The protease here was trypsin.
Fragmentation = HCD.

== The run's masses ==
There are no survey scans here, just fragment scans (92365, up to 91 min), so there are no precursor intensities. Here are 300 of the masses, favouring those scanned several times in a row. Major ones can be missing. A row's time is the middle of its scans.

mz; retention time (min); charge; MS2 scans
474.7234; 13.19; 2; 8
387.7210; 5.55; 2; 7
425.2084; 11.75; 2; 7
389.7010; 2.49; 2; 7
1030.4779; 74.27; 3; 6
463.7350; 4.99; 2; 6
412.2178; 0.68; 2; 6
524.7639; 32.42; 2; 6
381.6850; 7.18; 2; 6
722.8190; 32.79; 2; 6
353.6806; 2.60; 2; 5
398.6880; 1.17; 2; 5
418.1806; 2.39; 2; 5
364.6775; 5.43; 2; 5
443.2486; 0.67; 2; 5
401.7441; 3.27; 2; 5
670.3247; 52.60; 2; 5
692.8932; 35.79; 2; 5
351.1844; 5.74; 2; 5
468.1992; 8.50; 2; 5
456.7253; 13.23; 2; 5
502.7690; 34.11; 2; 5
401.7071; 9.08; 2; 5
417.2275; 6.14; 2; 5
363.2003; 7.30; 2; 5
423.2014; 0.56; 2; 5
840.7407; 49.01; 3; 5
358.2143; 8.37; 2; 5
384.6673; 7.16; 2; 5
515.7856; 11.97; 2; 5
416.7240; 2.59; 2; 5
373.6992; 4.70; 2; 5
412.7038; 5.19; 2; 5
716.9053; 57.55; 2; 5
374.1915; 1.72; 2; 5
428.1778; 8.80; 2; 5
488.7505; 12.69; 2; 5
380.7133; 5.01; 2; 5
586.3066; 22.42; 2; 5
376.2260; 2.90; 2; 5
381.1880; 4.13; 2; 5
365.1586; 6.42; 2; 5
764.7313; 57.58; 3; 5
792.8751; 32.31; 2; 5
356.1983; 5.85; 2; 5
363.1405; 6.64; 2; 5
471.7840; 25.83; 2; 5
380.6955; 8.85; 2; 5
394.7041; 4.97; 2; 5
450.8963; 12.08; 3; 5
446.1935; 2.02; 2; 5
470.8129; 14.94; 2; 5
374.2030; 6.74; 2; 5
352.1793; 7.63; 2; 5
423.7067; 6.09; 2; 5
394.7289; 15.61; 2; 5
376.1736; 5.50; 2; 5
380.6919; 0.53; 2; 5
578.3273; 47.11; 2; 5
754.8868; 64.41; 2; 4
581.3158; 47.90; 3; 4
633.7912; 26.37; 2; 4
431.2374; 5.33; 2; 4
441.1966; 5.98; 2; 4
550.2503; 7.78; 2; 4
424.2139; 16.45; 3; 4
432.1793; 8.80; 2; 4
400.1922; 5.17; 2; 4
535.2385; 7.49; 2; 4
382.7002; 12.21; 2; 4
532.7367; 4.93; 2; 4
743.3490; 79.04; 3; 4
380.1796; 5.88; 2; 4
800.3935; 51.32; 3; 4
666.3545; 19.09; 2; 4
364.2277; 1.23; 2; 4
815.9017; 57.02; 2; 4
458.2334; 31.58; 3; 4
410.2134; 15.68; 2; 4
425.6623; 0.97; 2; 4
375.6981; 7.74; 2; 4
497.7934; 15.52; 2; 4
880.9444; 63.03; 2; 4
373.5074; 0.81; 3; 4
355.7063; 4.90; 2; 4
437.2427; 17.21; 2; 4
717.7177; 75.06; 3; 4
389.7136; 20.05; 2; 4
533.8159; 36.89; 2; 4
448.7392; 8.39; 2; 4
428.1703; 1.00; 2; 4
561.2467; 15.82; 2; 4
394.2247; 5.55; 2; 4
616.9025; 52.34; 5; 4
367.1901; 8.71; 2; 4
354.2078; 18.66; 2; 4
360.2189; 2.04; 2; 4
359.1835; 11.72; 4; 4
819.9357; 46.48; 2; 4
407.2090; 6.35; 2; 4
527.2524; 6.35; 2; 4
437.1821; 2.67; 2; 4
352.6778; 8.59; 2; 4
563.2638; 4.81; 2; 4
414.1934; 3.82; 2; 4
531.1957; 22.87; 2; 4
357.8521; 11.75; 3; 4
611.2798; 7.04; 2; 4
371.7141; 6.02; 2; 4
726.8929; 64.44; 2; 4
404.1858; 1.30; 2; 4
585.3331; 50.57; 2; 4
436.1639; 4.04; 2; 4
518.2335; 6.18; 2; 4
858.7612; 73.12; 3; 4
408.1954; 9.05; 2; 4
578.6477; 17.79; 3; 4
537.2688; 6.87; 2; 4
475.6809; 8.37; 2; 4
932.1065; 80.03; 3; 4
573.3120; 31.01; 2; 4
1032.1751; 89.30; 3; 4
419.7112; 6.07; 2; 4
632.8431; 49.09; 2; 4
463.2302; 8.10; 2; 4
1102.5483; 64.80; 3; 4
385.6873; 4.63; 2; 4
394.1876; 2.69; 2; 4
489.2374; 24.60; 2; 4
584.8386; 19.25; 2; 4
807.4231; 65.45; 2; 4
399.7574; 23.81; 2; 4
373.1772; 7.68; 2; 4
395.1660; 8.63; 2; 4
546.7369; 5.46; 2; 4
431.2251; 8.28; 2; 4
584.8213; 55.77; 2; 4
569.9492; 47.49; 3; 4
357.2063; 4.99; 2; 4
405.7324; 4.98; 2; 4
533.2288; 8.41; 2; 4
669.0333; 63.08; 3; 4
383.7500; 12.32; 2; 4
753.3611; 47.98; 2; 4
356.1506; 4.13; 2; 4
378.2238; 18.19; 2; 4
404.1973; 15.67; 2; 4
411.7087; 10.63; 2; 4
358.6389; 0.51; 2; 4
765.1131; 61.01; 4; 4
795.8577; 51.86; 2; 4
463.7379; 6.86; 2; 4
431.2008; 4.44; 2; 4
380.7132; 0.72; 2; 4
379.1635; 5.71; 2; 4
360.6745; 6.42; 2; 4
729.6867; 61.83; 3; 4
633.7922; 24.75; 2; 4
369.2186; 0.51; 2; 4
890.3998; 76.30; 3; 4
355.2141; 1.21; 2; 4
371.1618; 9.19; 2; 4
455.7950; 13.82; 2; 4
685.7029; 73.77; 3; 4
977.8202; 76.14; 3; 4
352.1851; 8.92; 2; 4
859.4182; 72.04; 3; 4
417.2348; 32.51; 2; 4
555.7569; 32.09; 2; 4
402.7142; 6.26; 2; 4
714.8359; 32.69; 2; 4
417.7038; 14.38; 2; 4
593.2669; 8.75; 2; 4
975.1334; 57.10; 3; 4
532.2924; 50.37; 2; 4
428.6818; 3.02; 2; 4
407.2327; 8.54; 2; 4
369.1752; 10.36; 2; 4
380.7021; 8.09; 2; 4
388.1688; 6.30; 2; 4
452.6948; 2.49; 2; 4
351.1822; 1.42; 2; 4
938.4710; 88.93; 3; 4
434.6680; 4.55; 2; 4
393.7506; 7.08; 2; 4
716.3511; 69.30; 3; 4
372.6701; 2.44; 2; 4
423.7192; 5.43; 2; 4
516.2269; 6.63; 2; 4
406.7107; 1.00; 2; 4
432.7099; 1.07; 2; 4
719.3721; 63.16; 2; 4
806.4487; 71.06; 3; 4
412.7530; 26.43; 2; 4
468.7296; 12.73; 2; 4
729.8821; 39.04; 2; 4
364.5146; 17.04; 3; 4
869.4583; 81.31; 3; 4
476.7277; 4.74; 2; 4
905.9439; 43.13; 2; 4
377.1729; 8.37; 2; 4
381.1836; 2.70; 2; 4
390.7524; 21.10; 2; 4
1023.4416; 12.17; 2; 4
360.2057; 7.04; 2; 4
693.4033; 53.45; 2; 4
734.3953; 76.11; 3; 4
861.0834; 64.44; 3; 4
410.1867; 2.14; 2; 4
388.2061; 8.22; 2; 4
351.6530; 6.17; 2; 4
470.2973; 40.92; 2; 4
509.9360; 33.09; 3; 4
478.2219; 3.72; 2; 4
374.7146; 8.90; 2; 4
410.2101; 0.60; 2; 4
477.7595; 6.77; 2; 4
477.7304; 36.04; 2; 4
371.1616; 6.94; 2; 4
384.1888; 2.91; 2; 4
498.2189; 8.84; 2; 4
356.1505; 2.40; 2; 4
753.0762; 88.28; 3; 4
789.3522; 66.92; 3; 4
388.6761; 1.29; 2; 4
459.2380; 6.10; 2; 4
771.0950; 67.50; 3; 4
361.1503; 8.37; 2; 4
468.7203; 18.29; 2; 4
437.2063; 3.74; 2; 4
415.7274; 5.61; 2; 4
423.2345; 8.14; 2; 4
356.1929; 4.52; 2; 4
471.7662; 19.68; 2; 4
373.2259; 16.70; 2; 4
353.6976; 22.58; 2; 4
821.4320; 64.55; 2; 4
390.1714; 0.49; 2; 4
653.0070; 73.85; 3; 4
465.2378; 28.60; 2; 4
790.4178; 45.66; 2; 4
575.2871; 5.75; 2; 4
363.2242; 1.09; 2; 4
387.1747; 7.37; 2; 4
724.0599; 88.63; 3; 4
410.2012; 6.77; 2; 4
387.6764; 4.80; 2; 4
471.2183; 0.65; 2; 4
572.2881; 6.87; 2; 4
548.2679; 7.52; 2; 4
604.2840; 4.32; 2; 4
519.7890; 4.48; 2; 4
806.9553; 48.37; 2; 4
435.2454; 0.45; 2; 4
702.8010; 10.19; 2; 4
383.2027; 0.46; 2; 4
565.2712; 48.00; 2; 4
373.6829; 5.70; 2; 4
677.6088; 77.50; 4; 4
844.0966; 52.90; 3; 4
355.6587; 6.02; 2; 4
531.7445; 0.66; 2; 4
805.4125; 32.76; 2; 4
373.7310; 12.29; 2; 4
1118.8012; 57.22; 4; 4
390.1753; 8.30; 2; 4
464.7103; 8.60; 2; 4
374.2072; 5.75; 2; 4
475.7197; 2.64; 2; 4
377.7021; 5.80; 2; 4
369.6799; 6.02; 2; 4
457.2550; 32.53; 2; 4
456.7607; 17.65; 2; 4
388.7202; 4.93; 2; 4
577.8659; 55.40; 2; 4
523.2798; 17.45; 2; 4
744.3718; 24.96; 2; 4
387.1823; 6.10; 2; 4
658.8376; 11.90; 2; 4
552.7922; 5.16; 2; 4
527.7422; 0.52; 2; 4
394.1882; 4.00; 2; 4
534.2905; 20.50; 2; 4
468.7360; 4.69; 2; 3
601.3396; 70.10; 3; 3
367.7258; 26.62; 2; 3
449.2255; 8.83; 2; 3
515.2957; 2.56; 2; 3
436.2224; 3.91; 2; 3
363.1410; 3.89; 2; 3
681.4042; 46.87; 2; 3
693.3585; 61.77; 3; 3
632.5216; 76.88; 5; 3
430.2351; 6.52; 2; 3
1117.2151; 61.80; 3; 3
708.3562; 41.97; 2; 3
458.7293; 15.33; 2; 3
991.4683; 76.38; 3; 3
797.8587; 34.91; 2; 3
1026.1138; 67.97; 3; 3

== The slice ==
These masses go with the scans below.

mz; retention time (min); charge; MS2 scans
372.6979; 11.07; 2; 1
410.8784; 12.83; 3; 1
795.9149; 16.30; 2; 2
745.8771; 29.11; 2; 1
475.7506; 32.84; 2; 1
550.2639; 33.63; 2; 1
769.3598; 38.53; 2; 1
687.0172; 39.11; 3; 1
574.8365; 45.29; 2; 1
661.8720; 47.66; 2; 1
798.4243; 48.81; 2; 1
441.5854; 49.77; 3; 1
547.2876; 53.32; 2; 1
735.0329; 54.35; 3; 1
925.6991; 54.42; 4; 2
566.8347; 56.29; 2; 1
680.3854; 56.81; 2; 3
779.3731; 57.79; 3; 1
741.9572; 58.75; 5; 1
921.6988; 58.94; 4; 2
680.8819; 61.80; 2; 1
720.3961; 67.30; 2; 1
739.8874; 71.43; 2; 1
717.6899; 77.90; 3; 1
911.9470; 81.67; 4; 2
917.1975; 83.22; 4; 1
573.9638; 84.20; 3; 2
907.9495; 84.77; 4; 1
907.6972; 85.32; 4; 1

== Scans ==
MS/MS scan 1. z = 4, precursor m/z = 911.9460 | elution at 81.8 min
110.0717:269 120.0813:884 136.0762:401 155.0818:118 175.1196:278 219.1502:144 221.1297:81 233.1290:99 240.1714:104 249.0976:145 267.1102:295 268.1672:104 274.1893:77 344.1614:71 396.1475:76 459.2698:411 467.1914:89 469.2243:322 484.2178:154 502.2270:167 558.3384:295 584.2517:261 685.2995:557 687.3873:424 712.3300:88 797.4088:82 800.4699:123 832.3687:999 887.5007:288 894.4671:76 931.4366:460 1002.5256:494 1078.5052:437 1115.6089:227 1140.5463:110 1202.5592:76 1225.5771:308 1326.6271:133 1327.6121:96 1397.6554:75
Fragment assignments: y1 +R (175.1196), y2 +V (274.1893), y4 +GQ (459.2698), y5 +V (558.3384), y6 +E (687.3873), y7 +L (800.4699), y8 +S (887.5007), y9 +D (1002.5256), y10 +L (1115.6089), b3 +QSQ (344.1614), b5 +SA (502.2270), b5-H2O (484.2178), b9-H2O (894.4671), Y immonium (136.0762)
Matches:
1) QSQSAPLTVEEQIM[Oxidation]TIYTGTN[Deamidated]GYLDSLEVGQVR, 0.85

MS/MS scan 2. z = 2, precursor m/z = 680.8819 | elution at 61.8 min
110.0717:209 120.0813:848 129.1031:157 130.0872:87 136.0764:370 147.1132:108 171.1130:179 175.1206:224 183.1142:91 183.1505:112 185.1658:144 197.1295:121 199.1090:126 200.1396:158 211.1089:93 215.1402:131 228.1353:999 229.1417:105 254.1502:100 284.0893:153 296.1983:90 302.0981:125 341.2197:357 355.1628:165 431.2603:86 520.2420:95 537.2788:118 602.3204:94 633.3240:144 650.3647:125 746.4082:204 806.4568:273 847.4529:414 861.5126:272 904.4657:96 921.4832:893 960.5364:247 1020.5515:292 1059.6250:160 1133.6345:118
Fragment assignments: y1 +R (175.1206), y5 (537.2788), y6 +I (650.3647), y8 +GV (806.4568), y9 +N[Deamidated] (921.4832), y10 +V (1020.5515), y11 +L (1133.6345), b2 +LN (228.1353), b3 +L (341.2197), b2-NH3 (211.1089), a2 (200.1396), F immonium (120.0813)
Matches:
1) LNLVN[Deamidated]GVIFTGGR, 0.99

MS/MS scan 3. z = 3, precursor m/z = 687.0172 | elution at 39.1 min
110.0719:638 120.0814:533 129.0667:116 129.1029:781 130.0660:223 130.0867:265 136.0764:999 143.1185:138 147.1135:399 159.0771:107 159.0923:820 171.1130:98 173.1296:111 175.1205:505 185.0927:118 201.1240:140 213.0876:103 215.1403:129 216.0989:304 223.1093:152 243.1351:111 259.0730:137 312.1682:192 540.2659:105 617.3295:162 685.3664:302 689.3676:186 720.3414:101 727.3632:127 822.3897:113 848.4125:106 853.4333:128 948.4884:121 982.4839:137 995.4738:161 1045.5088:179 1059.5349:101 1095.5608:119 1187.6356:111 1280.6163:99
Fragment assignments: y1 +R (175.1205), y5 (617.3295), y9 (1059.5349), y10 +K (1187.6356), y12^2+ +HE (727.3632), y16^2+ (948.4884), b8-H2O (982.4839), a2 (223.1093), H immonium (110.0719), Y immonium (136.0764)
Matches:
1) YSLELHEKEEIAEEIAR, 0.90

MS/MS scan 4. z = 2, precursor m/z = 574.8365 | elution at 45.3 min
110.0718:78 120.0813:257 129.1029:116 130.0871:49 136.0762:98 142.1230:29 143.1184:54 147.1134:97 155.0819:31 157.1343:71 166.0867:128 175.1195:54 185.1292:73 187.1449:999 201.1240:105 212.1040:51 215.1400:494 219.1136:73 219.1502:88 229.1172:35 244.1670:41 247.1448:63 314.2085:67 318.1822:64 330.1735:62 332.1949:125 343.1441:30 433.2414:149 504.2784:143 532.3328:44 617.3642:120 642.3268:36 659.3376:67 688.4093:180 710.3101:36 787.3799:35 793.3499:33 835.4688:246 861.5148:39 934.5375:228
Fragment assignments: y1 +K (147.1134), y3 +GQ (332.1949), y4 +T (433.2414), y5 +A (504.2784), y6 +L (617.3642), y7 +A (688.4093), y8 +F (835.4688), y9 +V (934.5375), b2 +TI (215.1400), b3 +V (314.2085), y1-H2O (129.1029), y1-NH3 (130.0871), a2 (187.1449), internal AL-CO (157.1343), internal AL (185.1292), internal FA (219.1136), internal VF-CO (219.1502), internal VF (247.1448), internal VFA (318.1822), F immonium (120.0813)
Matches:
1) TIVFALATGQK, 0.99

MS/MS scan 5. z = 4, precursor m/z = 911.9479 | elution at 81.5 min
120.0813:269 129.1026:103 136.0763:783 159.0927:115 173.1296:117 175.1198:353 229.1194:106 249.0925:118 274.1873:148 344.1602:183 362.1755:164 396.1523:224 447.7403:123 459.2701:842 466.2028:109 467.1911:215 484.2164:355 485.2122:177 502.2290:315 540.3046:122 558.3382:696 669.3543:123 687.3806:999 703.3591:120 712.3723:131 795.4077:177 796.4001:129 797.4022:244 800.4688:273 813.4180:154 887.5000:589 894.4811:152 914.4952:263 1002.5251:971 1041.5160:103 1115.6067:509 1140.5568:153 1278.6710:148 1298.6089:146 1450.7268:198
The same precursor as scan 1 and at about the same time. The peaks in common include scan 1's y2, y4, y5, y6, y7, y8, y9 and y10.
Fragment assignments: y1 +R (175.1198), y2 +V (274.1873), y4 +GQ (459.2701), y5 +V (558.3382), y6 +E (687.3806), y7 +L (800.4688), y8 +S (887.5000), y9 +D (1002.5251), y10 +L (1115.6067), y11 +Y (1278.6710), y13 +N[Deamidated]G (1450.7268), b3 +QSQ (344.1602), b5 +SA (502.2290), b7 +PL (712.3723), b8 +T (813.4180), b10 +VE (1041.5160), b12 +EQ (1298.6089), b5-H2O (484.2164), b8-H2O (795.4077), b9-H2O (894.4811), internal VE (229.1194), internal M[Oxidation]T (249.0925), internal IM[Oxidation]T (362.1755), internal PLTVE (540.3046), Y immonium (136.0763)
Matches:
1) QSQSAPLTVEEQIM[Oxidation]TIYTGTN[Deamidated]GYLDSLEVGQVR, 0.85

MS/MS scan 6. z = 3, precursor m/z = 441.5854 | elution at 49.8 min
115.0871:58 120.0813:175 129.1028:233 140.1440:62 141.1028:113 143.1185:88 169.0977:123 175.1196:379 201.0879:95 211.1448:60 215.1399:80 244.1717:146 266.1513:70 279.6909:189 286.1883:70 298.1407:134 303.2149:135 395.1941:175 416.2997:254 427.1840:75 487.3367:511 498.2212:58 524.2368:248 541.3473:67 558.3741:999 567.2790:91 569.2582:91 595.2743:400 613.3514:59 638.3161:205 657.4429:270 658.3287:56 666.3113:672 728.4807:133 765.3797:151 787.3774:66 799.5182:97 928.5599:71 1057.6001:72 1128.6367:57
Fragment assignments: y1 +R (175.1196), y2 +K (303.2149), y3 +L (416.2997), y4 +A (487.3367), y4^2+ (244.1717), y5 +A (558.3741), y5^2+ (279.6909), y6 +V (657.4429), y7 +A (728.4807), y8 +A (799.5182), y9 +E (928.5599), y10 +E (1057.6001), y11 +A (1128.6367), y12^2+ +P (613.3514), b3 +PPA (266.1513), b4 +E (395.1941), b5 +E (524.2368), b6 +A (595.2743), b7 +A (666.3113), b8 +V (765.3797), y2-NH3 (286.1883), y5-NH3 (541.3473), a6 (567.2790), a7 (638.3161), internal PA-CO (141.1028), internal PA (169.0977), internal AE (201.0879), internal PAE (298.1407), internal PAEE (427.1840), internal PAEEA (498.2212), internal PAEEAA (569.2582)
Matches:
1) PPAEEAAVAALKR, 0.99

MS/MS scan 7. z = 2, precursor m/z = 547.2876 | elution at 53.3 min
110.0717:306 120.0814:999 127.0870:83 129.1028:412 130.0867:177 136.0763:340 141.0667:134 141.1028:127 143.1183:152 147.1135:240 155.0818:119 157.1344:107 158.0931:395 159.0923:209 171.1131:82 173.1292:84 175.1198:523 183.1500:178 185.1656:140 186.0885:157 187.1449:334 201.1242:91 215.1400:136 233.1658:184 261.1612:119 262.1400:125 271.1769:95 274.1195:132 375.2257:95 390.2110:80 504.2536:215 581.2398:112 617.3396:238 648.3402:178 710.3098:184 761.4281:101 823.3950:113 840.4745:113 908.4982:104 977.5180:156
Fragment assignments: y1 +K (147.1135), y2 +D (262.1400), y3 +I (375.2257), y5 +SW (648.3402), y6 +I (761.4281), y7 +F (908.4982), b2 +NA (186.0885), y1-H2O (129.1028), y1-NH3 (130.0867), a2 (158.0931), F immonium (120.0814), W immonium (159.0923)
Matches:
1) NAFISWIDK, 0.99

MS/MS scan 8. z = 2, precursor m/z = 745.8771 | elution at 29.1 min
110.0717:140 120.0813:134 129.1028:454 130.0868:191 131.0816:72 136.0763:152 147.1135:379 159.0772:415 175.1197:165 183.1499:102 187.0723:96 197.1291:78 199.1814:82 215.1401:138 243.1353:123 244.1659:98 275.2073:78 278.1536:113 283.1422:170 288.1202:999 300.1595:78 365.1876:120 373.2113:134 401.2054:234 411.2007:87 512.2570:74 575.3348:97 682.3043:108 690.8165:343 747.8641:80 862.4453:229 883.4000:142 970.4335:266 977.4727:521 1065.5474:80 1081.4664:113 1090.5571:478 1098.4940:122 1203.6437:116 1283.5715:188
Fragment assignments: y1 +K (147.1135), y2 +K (275.2073), y4 +NW (575.3348), y7 +SAE (862.4453), y8 +D (977.4727), y9 +I (1090.5571), y10 +I (1203.6437), b2 +TG (159.0772), b3 +E (288.1202), b4 +I (401.2054), y1-H2O (129.1028), y1-NH3 (130.0868), a2 (131.0816), a4 (373.2113), internal GE (187.0723), internal EI-CO (215.1401), internal EI (243.1353), internal GEI (300.1595)
Matches:
1) TGEIIDSAENWKK, 0.99

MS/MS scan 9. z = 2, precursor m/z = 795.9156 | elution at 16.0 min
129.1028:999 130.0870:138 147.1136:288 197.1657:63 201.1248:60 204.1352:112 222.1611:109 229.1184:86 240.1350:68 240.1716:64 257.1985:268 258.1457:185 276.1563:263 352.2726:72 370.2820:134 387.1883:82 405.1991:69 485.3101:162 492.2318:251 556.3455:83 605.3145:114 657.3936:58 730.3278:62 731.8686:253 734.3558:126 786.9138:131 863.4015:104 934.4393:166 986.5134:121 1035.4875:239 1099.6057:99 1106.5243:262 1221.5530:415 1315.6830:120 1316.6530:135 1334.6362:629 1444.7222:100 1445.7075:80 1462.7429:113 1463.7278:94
Fragment assignments: y1 +K (147.1136), y2 +E (276.1563), y3 +E (405.1991), y4 +S (492.2318), y5 +L (605.3145), y6 +E (734.3558), y7 +E (863.4015), y8 +A (934.4393), y9 +T (1035.4875), y10 +A (1106.5243), y11 +D (1221.5530), y12 +L (1334.6362), y13 +K (1462.7429), y13^2+ (731.8686), b2 +KK (257.1985), b3 +L (370.2820), b4 +D (485.3101), b5 +A (556.3455), b6 +T (657.3936), b9 +AEE (986.5134), b10 +L (1099.6057), b12 +SE (1315.6830), b13 +E (1444.7222), y1-H2O (129.1028), y1-NH3 (130.0870), y2-H2O (258.1457), y3-H2O (387.1883), y13-NH3 (1445.7075), b2-NH3 (240.1716), b3-H2O (352.2726), prec-H2O^2+ (786.9138), internal LS (201.1248), internal LD (229.1184)
Matches:
1) KKLDATAEELSEEK, 0.99

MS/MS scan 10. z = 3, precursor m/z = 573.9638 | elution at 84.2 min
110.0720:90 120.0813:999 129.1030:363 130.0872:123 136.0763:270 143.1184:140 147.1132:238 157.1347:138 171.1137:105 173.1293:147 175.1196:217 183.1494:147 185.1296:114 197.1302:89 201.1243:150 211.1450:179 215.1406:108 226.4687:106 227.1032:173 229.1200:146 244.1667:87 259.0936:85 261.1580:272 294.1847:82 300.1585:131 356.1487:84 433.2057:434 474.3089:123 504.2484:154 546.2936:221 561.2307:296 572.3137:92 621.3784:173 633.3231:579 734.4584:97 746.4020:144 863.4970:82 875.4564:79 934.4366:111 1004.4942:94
Fragment assignments: y1 +K (147.1132), y3 +GG (261.1580), y5 +GD (433.2057), y6 +L (546.2936), y7 +S (633.3231), y8 +I (746.4020), y9 +E (875.4564), y10 +E (1004.4942), b2 +LG (171.1137), b5 +FAD (504.2484), y1-H2O (129.1030), y1-NH3 (130.0872), a2 (143.1184), internal IS-CO (173.1293), internal IS (201.1243), internal DL (229.1200), internal EE (259.0936), internal ADL (300.1585), F immonium (120.0813)
Matches:
1) LGFADLVEEISLGDGGK, 0.99

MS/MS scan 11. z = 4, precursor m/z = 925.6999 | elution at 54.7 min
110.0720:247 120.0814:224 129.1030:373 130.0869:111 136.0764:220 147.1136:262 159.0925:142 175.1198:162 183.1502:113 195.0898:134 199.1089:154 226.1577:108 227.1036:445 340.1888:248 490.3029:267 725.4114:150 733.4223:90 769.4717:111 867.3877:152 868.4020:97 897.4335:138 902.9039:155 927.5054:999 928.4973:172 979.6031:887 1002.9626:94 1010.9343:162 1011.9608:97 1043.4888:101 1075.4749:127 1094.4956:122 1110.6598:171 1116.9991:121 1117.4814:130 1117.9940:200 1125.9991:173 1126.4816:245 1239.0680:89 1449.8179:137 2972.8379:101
Fragment assignments: y1 +K (147.1136), y7 (769.4717), y9 +PL (979.6031), y9^2+ (490.3029), y10 +M (1110.6598), y13 +PEL (1449.8179), y13^2+ (725.4114), b2 +KP (226.1577), b9 (897.4335), b16^2+ (867.3877), b17^2+ +A (902.9039), b19^2+ +TD (1010.9343), b20^2+ +E (1075.4749), b21^2+ +T (1125.9991), y1-H2O (129.1030), y1-NH3 (130.0869), b21-H2O^2+ (1116.9991), b21-NH3^2+ (1117.4814), internal GH (195.0898), internal TP (199.1089), internal PE (227.1036), internal PEL (340.1888), H immonium (110.0720), F immonium (120.0814), Y immonium (136.0764)
Matches:
1) KPEEIGAGDQGHM[Oxidation]FGYATDETPELMPLTHVLATK, 0.90

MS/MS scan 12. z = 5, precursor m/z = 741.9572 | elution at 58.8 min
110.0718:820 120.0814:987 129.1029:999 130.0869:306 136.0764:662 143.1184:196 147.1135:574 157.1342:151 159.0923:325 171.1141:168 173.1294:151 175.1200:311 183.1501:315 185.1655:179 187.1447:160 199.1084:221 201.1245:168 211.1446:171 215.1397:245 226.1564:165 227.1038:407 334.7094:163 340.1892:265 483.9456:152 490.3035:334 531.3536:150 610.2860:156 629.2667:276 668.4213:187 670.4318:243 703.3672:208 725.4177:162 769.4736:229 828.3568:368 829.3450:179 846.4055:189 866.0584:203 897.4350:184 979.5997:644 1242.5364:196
Fragment assignments: y1 +K (147.1135), y5 (531.3536), y6^2+ +H (334.7094), y9 +PLT (979.5997), y9^2+ (490.3035), y13^2+ (725.4177), y13^3+ (483.9456), b2 +KP (226.1564), b9 (897.4350), b12^2+ +QGH (610.2860), b23^3+ (828.3568), b24^3+ +L (866.0584), y1-H2O (129.1029), y1-NH3 (130.0869), internal IG-CO (143.1184), internal IG (171.1141), internal PL-CO (183.1501), internal LT-CO (187.1447), internal TP (199.1084), internal PL (211.1446), internal LT (215.1397), internal PE (227.1038), internal PEL (340.1892), H immonium (110.0718), F immonium (120.0814), Y immonium (136.0764)
Matches:
1) KPEEIGAGDQGHMFGYATDETPELMPLTHVLATK and a sodium ion in place of a proton (+21.982 Da), position not fixed by the fragments, 0.40

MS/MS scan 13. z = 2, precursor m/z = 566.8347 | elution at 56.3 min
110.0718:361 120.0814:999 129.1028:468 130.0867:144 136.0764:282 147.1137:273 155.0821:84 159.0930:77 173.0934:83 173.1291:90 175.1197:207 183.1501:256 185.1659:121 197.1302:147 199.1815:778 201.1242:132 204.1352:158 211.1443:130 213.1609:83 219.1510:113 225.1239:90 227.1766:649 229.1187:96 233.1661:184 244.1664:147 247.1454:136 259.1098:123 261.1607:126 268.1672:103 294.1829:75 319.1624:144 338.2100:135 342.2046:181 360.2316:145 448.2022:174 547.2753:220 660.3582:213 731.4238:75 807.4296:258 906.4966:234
Fragment assignments: y1 +K (147.1137), y2 +G (204.1352), y3 +D (319.1624), y4 +E (448.2022), y5 +V (547.2753), y6 +I (660.3582), y7 +F (807.4296), y8 +V (906.4966), b2 +IL (227.1766), y1-H2O (129.1028), y1-NH3 (130.0867), a2 (199.1815), internal LV-CO (185.1659), internal VE-CO (201.1242), internal LV (213.1609), internal VF-CO (219.1510), internal VE (229.1187), internal FI-CO (233.1661), internal VF (247.1454), internal FI (261.1607), internal IVE (342.2046), internal LVF (360.2316), F immonium (120.0814)
Matches:
1) ILVFIVEDGK, 0.99

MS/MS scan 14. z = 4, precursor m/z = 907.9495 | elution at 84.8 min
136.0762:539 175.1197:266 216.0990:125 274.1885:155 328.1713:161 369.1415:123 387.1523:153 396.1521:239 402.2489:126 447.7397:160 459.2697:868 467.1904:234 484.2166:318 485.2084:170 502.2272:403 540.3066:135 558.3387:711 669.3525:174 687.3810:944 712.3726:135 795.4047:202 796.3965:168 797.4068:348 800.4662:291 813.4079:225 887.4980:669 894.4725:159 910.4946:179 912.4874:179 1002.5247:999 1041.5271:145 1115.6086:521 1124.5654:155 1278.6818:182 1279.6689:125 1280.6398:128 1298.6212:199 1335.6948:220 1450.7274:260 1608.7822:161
Against scan 1, the neutral mass is about 15.99 Da lighter. The peaks in common include that scan's y2, y4, y5, y6, y7, y8, y9 and y10.
Fragment assignments: y1 +R (175.1197), y2 +V (274.1885), y3 +Q (402.2489), y4 +G (459.2697), y5 +V (558.3387), y6 +E (687.3810), y7 +L (800.4662), y8 +S (887.4980), y9 +D (1002.5247), y10 +L (1115.6086), y11 +Y (1278.6818), y12 +G (1335.6948), y13 +N[Deamidated] (1450.7274), y15 +GT (1608.7822), b2 +QS (216.0990), b5 +QSA (502.2272), b7 +PL (712.3726), b8 +T (813.4079), b9 +V (912.4874), b10 +E (1041.5271), b12 +EQ (1298.6212), b5-H2O (484.2166), b8-H2O (795.4047), b9-H2O (894.4725), internal EEQ-H2O (369.1415), internal EEQ (387.1523), internal PLTVE (540.3066), internal PLTVEE (669.3525), Y immonium (136.0762)
Matches:
1) QSQSAPLTVEEQIMTIYTGTN[Deamidated]GYLDSLEVGQVR, 0.95

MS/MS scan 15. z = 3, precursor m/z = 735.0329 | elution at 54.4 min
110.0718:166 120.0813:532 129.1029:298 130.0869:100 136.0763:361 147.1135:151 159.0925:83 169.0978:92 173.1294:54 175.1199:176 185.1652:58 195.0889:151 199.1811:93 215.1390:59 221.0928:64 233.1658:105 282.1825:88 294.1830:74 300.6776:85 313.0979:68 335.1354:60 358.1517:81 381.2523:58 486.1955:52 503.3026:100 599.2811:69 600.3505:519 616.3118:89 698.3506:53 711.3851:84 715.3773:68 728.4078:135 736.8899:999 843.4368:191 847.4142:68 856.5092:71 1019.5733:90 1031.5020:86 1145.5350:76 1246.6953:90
Fragment assignments: y1 +R (175.1199), y5 (503.3026), y6 +P (600.3505), y6^2+ (300.6776), y7 +Q (728.4078), y8 +D (843.4368), y10 +GM (1031.5020), y11 +N (1145.5350), b2 +YG (221.0928), b3 +N (335.1354), b6 +PAI (616.3118), b7 +V (715.3773), y7-NH3 (711.3851), b5-NH3 (486.1955), b6-NH3 (599.2811), b7-NH3 (698.3506), internal PAI (282.1825), internal PAIV (381.2523), Y immonium (136.0763)
Matches:
1) YGNPAIVITENGMDQPGGLTR, 0.99

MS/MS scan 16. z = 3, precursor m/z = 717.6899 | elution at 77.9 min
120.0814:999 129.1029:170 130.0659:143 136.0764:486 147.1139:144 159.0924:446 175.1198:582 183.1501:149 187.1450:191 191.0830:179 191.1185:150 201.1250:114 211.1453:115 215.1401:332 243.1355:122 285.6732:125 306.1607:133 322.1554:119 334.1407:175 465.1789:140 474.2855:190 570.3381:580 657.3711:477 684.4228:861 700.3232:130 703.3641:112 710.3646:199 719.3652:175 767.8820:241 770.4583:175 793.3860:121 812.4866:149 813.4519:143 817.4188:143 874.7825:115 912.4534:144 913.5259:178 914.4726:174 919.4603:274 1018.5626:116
Fragment assignments: y1 +R (175.1198), y5 (570.3381), y5^2+ (285.6732), y6 +S (657.3711), y7 +L (770.4583), b3 +AFD (334.1407), a2 (191.1185), F immonium (120.0814)
Matches:
1) AFDVETVIFDDELSPGQLR, 0.90

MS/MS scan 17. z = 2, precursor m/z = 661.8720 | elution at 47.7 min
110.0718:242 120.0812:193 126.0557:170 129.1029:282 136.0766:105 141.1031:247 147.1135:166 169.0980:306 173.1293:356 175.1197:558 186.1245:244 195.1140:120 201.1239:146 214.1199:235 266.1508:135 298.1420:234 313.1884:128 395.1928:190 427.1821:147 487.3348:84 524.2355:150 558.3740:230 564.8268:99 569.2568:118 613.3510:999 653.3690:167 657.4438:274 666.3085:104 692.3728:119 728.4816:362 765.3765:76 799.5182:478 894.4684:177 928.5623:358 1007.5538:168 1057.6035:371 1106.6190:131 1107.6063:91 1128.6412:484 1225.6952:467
The same neutral mass as scan 6, in a different charge state, but 2 min earlier. Shared peaks include scan 6's y5, y6, y7, y8, y9, y10, y11 and y12^2+.
Fragment assignments: y1 +R (175.1197), y4 +ALK (487.3348), y5 +A (558.3740), y6 +V (657.4438), y7 +A (728.4816), y8 +A (799.5182), y9 +E (928.5623), y10 +E (1057.6035), y11 +A (1128.6412), y11^2+ (564.8268), y12 +P (1225.6952), y12^2+ (613.3510), b2 +PP (195.1140), b3 +A (266.1508), b4 +E (395.1928), b5 +E (524.2355), b7 +AA (666.3085), b8 +V (765.3765), prec-NH3^2+ (653.3690), internal PA-CO (141.1031), internal PA (169.0980), internal PAE (298.1420), internal AAVA (313.1884), internal PAEE (427.1821), internal PAEEAA (569.2568)
Matches:
1) PPAEEAAVAALKR, 0.99

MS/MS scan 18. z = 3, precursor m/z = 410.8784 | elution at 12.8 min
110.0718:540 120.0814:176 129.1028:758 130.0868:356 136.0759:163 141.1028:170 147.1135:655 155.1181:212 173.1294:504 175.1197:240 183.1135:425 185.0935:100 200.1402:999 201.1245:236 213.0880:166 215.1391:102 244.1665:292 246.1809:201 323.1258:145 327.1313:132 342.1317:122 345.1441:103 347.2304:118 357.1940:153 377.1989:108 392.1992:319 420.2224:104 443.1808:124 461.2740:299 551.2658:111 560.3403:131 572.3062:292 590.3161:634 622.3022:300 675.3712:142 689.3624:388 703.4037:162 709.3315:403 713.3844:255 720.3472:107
Fragment assignments: y1 +K (147.1135), y2 +P (244.1665), y5 +TSK (560.3403), y6 +D (675.3712), y10^3+ (377.1989), b4 (443.1808), y1-H2O (129.1028), y1-NH3 (130.0868)
Matches:
1) TPDEIDTSKPK, 0.99

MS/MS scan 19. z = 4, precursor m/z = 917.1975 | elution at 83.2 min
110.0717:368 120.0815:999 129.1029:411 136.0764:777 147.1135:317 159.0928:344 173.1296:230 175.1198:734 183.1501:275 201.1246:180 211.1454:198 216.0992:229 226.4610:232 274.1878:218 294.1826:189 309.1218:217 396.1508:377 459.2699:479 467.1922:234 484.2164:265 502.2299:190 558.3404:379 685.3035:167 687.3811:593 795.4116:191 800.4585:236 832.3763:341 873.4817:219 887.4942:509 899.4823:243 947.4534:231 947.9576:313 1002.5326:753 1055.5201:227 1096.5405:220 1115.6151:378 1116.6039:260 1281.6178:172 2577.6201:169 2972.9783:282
Fragment assignments: none made
Matches: none found

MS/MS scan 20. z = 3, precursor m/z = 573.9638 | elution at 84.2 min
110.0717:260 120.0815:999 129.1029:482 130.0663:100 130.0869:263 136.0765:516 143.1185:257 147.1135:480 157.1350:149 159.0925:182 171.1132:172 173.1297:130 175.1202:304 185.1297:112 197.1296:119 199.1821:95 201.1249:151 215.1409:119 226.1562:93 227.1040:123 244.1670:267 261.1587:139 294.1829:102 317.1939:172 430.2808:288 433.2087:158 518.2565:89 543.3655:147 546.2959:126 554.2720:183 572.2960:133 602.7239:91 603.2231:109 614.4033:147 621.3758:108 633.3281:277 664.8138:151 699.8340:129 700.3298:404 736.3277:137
Same precursor as scan 10 and at about the same time. Shared peaks include that scan's b2, y1, y3, y5, y6 and y7.
Fragment assignments: y1 +K (147.1135), y3 +GG (261.1587), y5 +GD (433.2087), y6 +L (546.2959), y7 +S (633.3281), b2 +LG (171.1132), y1-H2O (129.1029), y1-NH3 (130.0869), a2 (143.1185), F immonium (120.0815)
Matches:
1) LGFADLVEEISLGDGGK, 0.90

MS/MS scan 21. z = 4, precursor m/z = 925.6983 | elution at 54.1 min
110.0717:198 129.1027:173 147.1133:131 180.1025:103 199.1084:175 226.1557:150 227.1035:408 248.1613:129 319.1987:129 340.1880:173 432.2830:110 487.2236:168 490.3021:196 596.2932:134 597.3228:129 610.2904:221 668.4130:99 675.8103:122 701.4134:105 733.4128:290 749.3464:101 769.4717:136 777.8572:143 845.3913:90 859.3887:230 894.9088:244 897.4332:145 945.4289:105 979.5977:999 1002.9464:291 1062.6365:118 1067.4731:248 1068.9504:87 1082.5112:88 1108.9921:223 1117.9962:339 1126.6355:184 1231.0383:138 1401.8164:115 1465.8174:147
Same precursor as scan 11. A modification may sit on another residue here, which would move the fragments between the two sites. Recurring here: scan 11's b2, b9, y1, y9 and y9^2+.
Fragment assignments: y1 +K (147.1133), y2 +T (248.1613), y3 +A (319.1987), y4 +L (432.2830), y6 +HV (668.4130), y9 +PLT (979.5977), y9^2+ (490.3021), y10 +M[Oxidation] (1126.6355), y13 +PEL (1465.8174), y13^2+ (733.4128), b2 +KP (226.1557), b5 +EEI (597.3228), b9 (897.4332), b11 +QG (1082.5112), b12^2+ +H (610.2904), b13^2+ +M (675.8103), b14^2+ +F (749.3464), b15^2+ +G (777.8572), b16^2+ +Y (859.3887), b17^2+ +A (894.9088), b18^2+ +T (945.4289), b19^2+ +D (1002.9464), b20^2+ +E (1067.4731), b21^2+ +T (1117.9962), b23^2+ +PE (1231.0383), y1-H2O (129.1027), y10-CH4SO (1062.6365), y13-CH4SO (1401.8164), y13-CH4SO^2+ (701.4134), b21-H2O^2+ (1108.9921), internal TP (199.1084), internal PE (227.1035), internal PEL (340.1880), internal PELM[Oxidation] (487.2236), H immonium (110.0717)
Matches:
1) KPEEIGAGDQGHMFGYATDETPELM[Oxidation]PLTHVLATK, 0.99

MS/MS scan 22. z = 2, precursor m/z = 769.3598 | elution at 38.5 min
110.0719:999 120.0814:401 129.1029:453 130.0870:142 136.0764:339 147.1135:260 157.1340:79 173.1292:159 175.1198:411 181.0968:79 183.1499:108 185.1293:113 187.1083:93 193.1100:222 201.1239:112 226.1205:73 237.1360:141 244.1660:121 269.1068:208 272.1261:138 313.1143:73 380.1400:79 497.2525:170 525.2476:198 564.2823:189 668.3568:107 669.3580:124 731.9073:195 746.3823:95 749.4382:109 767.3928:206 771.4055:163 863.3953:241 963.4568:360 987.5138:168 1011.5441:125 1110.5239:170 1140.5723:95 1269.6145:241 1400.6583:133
Fragment assignments: y1 +R (175.1198), y6 (749.4382), y9 +EFD (1140.5723), y10 +E (1269.6145), y11 +M (1400.6583), b2 +HM (269.1068), b3-H2O (380.1400), H immonium (110.0719), F immonium (120.0814), Y immonium (136.0764)
Matches:
1) HMEEFDYVVVNR, 0.99

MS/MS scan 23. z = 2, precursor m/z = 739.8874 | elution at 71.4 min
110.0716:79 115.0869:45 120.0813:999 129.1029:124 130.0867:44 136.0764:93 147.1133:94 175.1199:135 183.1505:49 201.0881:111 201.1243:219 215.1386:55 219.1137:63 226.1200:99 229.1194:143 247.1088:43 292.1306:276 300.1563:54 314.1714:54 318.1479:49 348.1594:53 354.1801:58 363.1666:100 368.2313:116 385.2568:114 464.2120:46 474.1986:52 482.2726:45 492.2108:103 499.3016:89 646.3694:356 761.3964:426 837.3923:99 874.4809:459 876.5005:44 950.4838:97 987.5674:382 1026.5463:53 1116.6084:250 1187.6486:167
Fragment assignments: y1 +R (175.1199), y3 +PI (385.2568), y4 +N (499.3016), y5 +F (646.3694), y6 +D (761.3964), y7 +I (874.4809), y8 +L (987.5674), y9 +E (1116.6084), y10 +A (1187.6486), b3 +SGF (292.1306), b4 +A (363.1666), b5 +E (492.2108), y3-NH3 (368.2313), y4-NH3 (482.2726), b5-H2O (474.1986), a5 (464.2120), internal AE (201.0881), internal ID-CO (201.1243), internal FA (219.1137), internal ID (229.1194), internal AEL (314.1714), internal FAE (348.1594), F immonium (120.0813)
Matches:
1) SGFAELIDFNPIR, 0.99

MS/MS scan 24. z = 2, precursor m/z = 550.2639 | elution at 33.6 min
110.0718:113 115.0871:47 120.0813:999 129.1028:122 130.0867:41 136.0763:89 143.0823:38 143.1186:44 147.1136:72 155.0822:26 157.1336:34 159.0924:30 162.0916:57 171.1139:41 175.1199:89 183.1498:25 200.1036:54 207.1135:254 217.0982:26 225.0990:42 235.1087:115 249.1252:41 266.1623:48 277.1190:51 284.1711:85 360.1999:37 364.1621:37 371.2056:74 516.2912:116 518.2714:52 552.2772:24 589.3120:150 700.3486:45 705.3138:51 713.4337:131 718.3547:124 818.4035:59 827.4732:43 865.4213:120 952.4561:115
Fragment assignments: y1 +K (147.1136), y2 +H (284.1711), y3 +S (371.2056), y4 +F (518.2714), y5 +A (589.3120), y6 +E (718.3547), y7 +F (865.4213), y8 +S (952.4561), b2 +FS (235.1087), y1-H2O (129.1028), y1-NH3 (130.0867), y2-H2O (266.1623), y6-H2O (700.3486), b2-H2O (217.0982), a2 (207.1135), internal SH (225.0990), internal FE-CO (249.1252), internal FE (277.1190), H immonium (110.0718), F immonium (120.0813)
Matches:
1) FSFEAFSHK, 0.99

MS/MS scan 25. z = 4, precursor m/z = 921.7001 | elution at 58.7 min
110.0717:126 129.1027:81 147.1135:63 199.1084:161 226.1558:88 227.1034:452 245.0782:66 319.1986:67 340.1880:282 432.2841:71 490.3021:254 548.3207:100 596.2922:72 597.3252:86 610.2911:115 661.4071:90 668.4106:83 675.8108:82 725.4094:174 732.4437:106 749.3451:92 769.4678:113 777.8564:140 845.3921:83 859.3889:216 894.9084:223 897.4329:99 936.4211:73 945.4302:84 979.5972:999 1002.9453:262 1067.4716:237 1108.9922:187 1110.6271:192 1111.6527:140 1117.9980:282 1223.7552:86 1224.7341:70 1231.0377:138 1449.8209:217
Compared with scan 21, this peptide measures about 15.99 Da lighter. Shared peaks include that scan's b21^2+, b23^2+, y1, y3, y4, y6, y9 and y9^2+. Moved by the same mass, divided by the ion's charge: scan 21's y13 to 1449.8209, y13^2+ to 725.4094.
Fragment assignments: y1 +K (147.1135), y3 +AT (319.1986), y4 +L (432.2841), y6 +HV (668.4106), y9 +PLT (979.5972), y9^2+ (490.3021), y13 (1449.8209), y13^2+ (725.4094), b2 +KP (226.1558), b5 +EEI (597.3252), b9 (897.4329), b12^2+ +QGH (610.2911), b13^2+ +M (675.8108), b14^2+ +F (749.3451), b15^2+ +G (777.8564), b16^2+ +Y (859.3889), b17^2+ +A (894.9084), b18^2+ +T (945.4302), b19^2+ +D (1002.9453), b20^2+ +E (1067.4716), b21^2+ +T (1117.9980), b23^2+ +PE (1231.0377), y1-H2O (129.1027), b18-H2O^2+ (936.4211), b21-H2O^2+ (1108.9922), internal TP (199.1084), internal PE (227.1034), internal DE (245.0782), internal PEL (340.1880), internal PLTHV (548.3207), internal PLTHVL (661.4071), H immonium (110.0717)
Matches:
1) KPEEIGAGDQGHMFGYATDETPELMPLTHVLATK, 0.99

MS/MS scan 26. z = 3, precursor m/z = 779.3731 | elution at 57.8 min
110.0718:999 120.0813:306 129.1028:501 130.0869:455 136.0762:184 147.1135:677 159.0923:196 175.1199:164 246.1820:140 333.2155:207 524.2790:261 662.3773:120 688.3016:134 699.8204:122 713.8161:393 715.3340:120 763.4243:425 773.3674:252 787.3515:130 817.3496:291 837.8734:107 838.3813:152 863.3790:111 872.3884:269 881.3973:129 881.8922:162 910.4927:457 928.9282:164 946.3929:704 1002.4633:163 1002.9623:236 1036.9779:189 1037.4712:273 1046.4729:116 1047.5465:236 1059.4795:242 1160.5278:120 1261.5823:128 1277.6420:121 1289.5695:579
Fragment assignments: y1 +K (147.1135), y2 +V (246.1820), y3 +S (333.2155), y6 +SLE (662.3773), y7 +T (763.4243), y8 +F (910.4927), y9 +H (1047.5465), y9^2+ (524.2790), y11 +TE (1277.6420), b5 (688.3016), b6 +E (817.3496), b7 +E (946.3929), b8 +I (1059.4795), b9 +T (1160.5278), b10 +E (1289.5695), b11^2+ +H (713.8161), b12^2+ +F (787.3515), b13^2+ +T (837.8734), b14^2+ +S (881.3973), b16^2+ +LE (1002.4633), y1-H2O (129.1028), y1-NH3 (130.0869), b14-H2O^2+ (872.3884), b15-H2O^2+ (928.9282), a10 (1261.5823), prec-H2O^3+ (773.3674), H immonium (110.0718), F immonium (120.0813), W immonium (159.0923), b13^2+ iso1 (838.3813), b14^2+ iso1 (881.8922), b16^2+ iso1 (1002.9623)
Matches:
1) TRDEWEEITEHFTSLESVK, 0.99

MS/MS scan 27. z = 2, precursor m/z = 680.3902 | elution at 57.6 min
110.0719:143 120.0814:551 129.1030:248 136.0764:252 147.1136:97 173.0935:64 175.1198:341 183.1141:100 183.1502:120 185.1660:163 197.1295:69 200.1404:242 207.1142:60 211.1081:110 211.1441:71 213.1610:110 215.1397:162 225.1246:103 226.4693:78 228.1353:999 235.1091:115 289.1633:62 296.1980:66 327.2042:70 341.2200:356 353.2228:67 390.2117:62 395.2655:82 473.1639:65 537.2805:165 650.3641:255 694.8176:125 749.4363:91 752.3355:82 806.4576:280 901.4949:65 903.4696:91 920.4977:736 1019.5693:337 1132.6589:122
Relative to scan 2, this peptide measures about 0.98 Da lighter. Recurring here: scan 2's b2, b3, y1, y5, y6 and y8. Moved by the same mass: that scan's y9 to 920.4977, y10 to 1019.5693, y11 to 1132.6589.
Fragment assignments: y1 +R (175.1198), y3 +GG (289.1633), y4 +T (390.2117), y5 +F (537.2805), y6 +I (650.3641), y7 +V (749.4363), y8 +G (806.4576), y9 +N (920.4977), y10 +V (1019.5693), y11 +L (1132.6589), b2 +LN (228.1353), b3 +L (341.2200), y9-NH3 (903.4696), b2-NH3 (211.1081), a2 (200.1404), internal LV-CO (185.1660), internal LV (213.1610), internal NLV (327.2042), F immonium (120.0814)
Matches:
1) LNLVNGVIFTGGR, 0.99

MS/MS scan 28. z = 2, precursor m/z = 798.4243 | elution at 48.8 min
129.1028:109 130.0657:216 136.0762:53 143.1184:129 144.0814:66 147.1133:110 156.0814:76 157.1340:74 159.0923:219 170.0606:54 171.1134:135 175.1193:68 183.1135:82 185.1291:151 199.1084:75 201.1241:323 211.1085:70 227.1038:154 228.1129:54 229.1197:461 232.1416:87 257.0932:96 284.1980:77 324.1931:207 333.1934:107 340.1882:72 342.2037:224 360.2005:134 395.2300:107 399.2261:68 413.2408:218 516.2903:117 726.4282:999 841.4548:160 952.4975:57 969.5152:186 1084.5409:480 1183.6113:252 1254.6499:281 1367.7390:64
Fragment assignments: y1 +R (175.1193), y2 +G (232.1416), y3 +Q (360.2005), y5 +GV (516.2903), y7 +PL (726.4282), y8 +D (841.4548), y9 +Q (969.5152), y10 +D (1084.5409), y11 +V (1183.6113), y12 +A (1254.6499), y13 +I (1367.7390), b2 +EV (229.1197), b3 +I (342.2037), b4 +A (413.2408), y9-NH3 (952.4975), b2-H2O (211.1085), b3-H2O (324.1931), b4-H2O (395.2300), a2 (201.1241), internal AV-CO (143.1184), internal IA-CO (157.1340), internal AV (171.1134), internal IA (185.1291), internal VIA (284.1980), internal IAVD (399.2261)
Matches:
1) EVIAVDQDPLGVQGR, 0.99

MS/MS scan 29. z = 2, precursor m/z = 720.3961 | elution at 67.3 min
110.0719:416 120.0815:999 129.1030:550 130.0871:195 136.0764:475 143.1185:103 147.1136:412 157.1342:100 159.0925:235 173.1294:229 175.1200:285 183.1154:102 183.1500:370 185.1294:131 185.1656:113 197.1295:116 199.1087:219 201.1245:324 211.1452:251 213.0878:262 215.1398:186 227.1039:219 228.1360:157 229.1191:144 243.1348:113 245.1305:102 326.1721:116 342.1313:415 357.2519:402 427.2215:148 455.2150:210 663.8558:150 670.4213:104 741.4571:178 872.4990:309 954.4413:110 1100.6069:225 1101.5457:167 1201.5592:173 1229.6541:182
Fragment assignments: y1 +K (147.1136), y3 +PI (357.2519), y6 +ALE (670.4213), y7 +A (741.4571), y8 +M (872.4990), y11 +DEI (1229.6541), y12^2+ +P (663.8558), b2 +IP (211.1452), b3 +D (326.1721), b4 +E (455.2150), y1-H2O (129.1030), y1-NH3 (130.0871), a2 (183.1500), a4 (427.2215), internal PDE (342.1313)
Matches:
1) IPDEIMAALEPIK, 0.99

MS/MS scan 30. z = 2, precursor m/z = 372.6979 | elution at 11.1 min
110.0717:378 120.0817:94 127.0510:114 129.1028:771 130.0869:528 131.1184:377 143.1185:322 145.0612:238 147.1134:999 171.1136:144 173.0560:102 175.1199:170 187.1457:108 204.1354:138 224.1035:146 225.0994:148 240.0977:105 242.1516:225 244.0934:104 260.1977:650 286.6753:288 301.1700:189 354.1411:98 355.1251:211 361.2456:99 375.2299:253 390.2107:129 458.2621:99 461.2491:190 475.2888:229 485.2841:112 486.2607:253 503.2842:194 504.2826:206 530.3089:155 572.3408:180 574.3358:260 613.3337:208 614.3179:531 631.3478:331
Fragment assignments: y1 +K (147.1134), y2 +L (260.1977), y3 +T (361.2456), y4 +N (475.2888), y5 +P (572.3408), y5^2+ (286.6753), b2 +DG (173.0560), y1-H2O (129.1028), y1-NH3 (130.0869), y4-NH3 (458.2621), a2 (145.0612)
Matches:
1) DGPNTLK, 0.85

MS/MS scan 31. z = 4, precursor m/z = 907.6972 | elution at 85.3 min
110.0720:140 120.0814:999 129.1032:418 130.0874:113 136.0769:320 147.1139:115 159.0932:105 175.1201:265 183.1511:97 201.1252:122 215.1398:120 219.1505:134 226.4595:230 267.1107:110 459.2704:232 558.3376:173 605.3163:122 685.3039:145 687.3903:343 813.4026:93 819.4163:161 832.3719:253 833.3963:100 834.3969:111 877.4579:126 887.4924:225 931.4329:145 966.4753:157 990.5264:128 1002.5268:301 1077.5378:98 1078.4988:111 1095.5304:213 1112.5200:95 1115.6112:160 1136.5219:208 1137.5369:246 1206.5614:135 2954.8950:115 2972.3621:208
Compared with scan 14, this peptide measures about 1.01 Da lighter. The peaks in common include scan 14's y1, y4, y5, y8, y9 and y10.
Fragment assignments: y1 +R (175.1201), y4 +GQV (459.2704), y5 +V (558.3376), y8 +SLE (887.4924), y9 +D (1002.5268), y10 +L (1115.6112), Y immonium (136.0769)
Matches:
1) QSQSAPLTVEEQIMTIYTGTNGYLDSLEVGQVR, 0.90

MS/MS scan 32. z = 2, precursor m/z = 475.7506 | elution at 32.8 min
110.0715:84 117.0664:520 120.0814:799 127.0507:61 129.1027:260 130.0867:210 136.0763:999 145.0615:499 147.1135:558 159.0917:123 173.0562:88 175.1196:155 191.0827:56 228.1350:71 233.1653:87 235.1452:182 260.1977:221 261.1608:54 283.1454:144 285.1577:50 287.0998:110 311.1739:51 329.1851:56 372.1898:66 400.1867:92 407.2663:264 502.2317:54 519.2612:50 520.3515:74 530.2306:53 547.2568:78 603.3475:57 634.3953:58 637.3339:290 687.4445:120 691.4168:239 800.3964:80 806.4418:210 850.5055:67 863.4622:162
Fragment assignments: y1 +K (147.1135), y2 +I (260.1977), y3 +F (407.2663), y4 +I (520.3515), y5 +N (634.3953), y6 +G (691.4168), y7 +N[Deamidated] (806.4418), y8 +G (863.4622), b2 +SG (145.0615), y1-H2O (129.1027), y1-NH3 (130.0867), b2-H2O (127.0507), a2 (117.0664), internal GN[Deamidated] (173.0562), internal NI (228.1350), internal IF-CO (233.1653), internal IF (261.1608), internal GNI (285.1577), internal N[Deamidated]GN (287.0998), internal N[Deamidated]GNI (400.1867), F immonium (120.0814)
Matches:
1) SGN[Deamidated]GNIFIK, 0.99

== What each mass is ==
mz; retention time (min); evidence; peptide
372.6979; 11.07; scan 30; DGPNTLK
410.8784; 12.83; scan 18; TPDEIDTSKPK
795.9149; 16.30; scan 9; KKLDATAEELSEEK
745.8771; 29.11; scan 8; TGEIIDSAENWKK
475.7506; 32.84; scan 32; SGN[Deamidated]GNIFIK
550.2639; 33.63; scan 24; FSFEAFSHK
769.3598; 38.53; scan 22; HMEEFDYVVVNR
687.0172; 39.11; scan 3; YSLELHEKEEIAEEIAR
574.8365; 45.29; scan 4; TIVFALATGQK
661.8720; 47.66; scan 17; PPAEEAAVAALKR
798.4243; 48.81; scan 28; EVIAVDQDPLGVQGR
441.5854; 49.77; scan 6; PPAEEAAVAALKR
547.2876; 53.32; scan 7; NAFISWIDK
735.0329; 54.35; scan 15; YGNPAIVITENGMDQPGGLTR
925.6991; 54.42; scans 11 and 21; KPEEIGAGDQGHMFGYATDETPELM[Oxidation]PLTHVLATK
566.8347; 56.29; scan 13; ILVFIVEDGK
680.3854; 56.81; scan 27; LNLVNGVIFTGGR
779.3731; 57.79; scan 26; TRDEWEEITEHFTSLESVK
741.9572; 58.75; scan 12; KPEEIGAGDQGHMFGYATDETPELMPLTHVLATK, carrying a sodium ion in place of a proton (+21.982 Da) at an undetermined site (only a guess)
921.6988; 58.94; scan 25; KPEEIGAGDQGHMFGYATDETPELMPLTHVLATK
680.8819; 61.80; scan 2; LNLVN[Deamidated]GVIFTGGR
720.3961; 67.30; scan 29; IPDEIMAALEPIK
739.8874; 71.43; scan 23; SGFAELIDFNPIR
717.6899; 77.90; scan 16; AFDVETVIFDDELSPGQLR
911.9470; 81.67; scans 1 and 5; QSQSAPLTVEEQIM[Oxidation]TIYTGTN[Deamidated]GYLDSLEVGQVR
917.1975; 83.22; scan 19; unassigned
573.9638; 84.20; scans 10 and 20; LGFADLVEEISLGDGGK
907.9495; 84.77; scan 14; QSQSAPLTVEEQIMTIYTGTN[Deamidated]GYLDSLEVGQVR
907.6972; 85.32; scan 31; QSQSAPLTVEEQIMTIYTGTNGYLDSLEVGQVR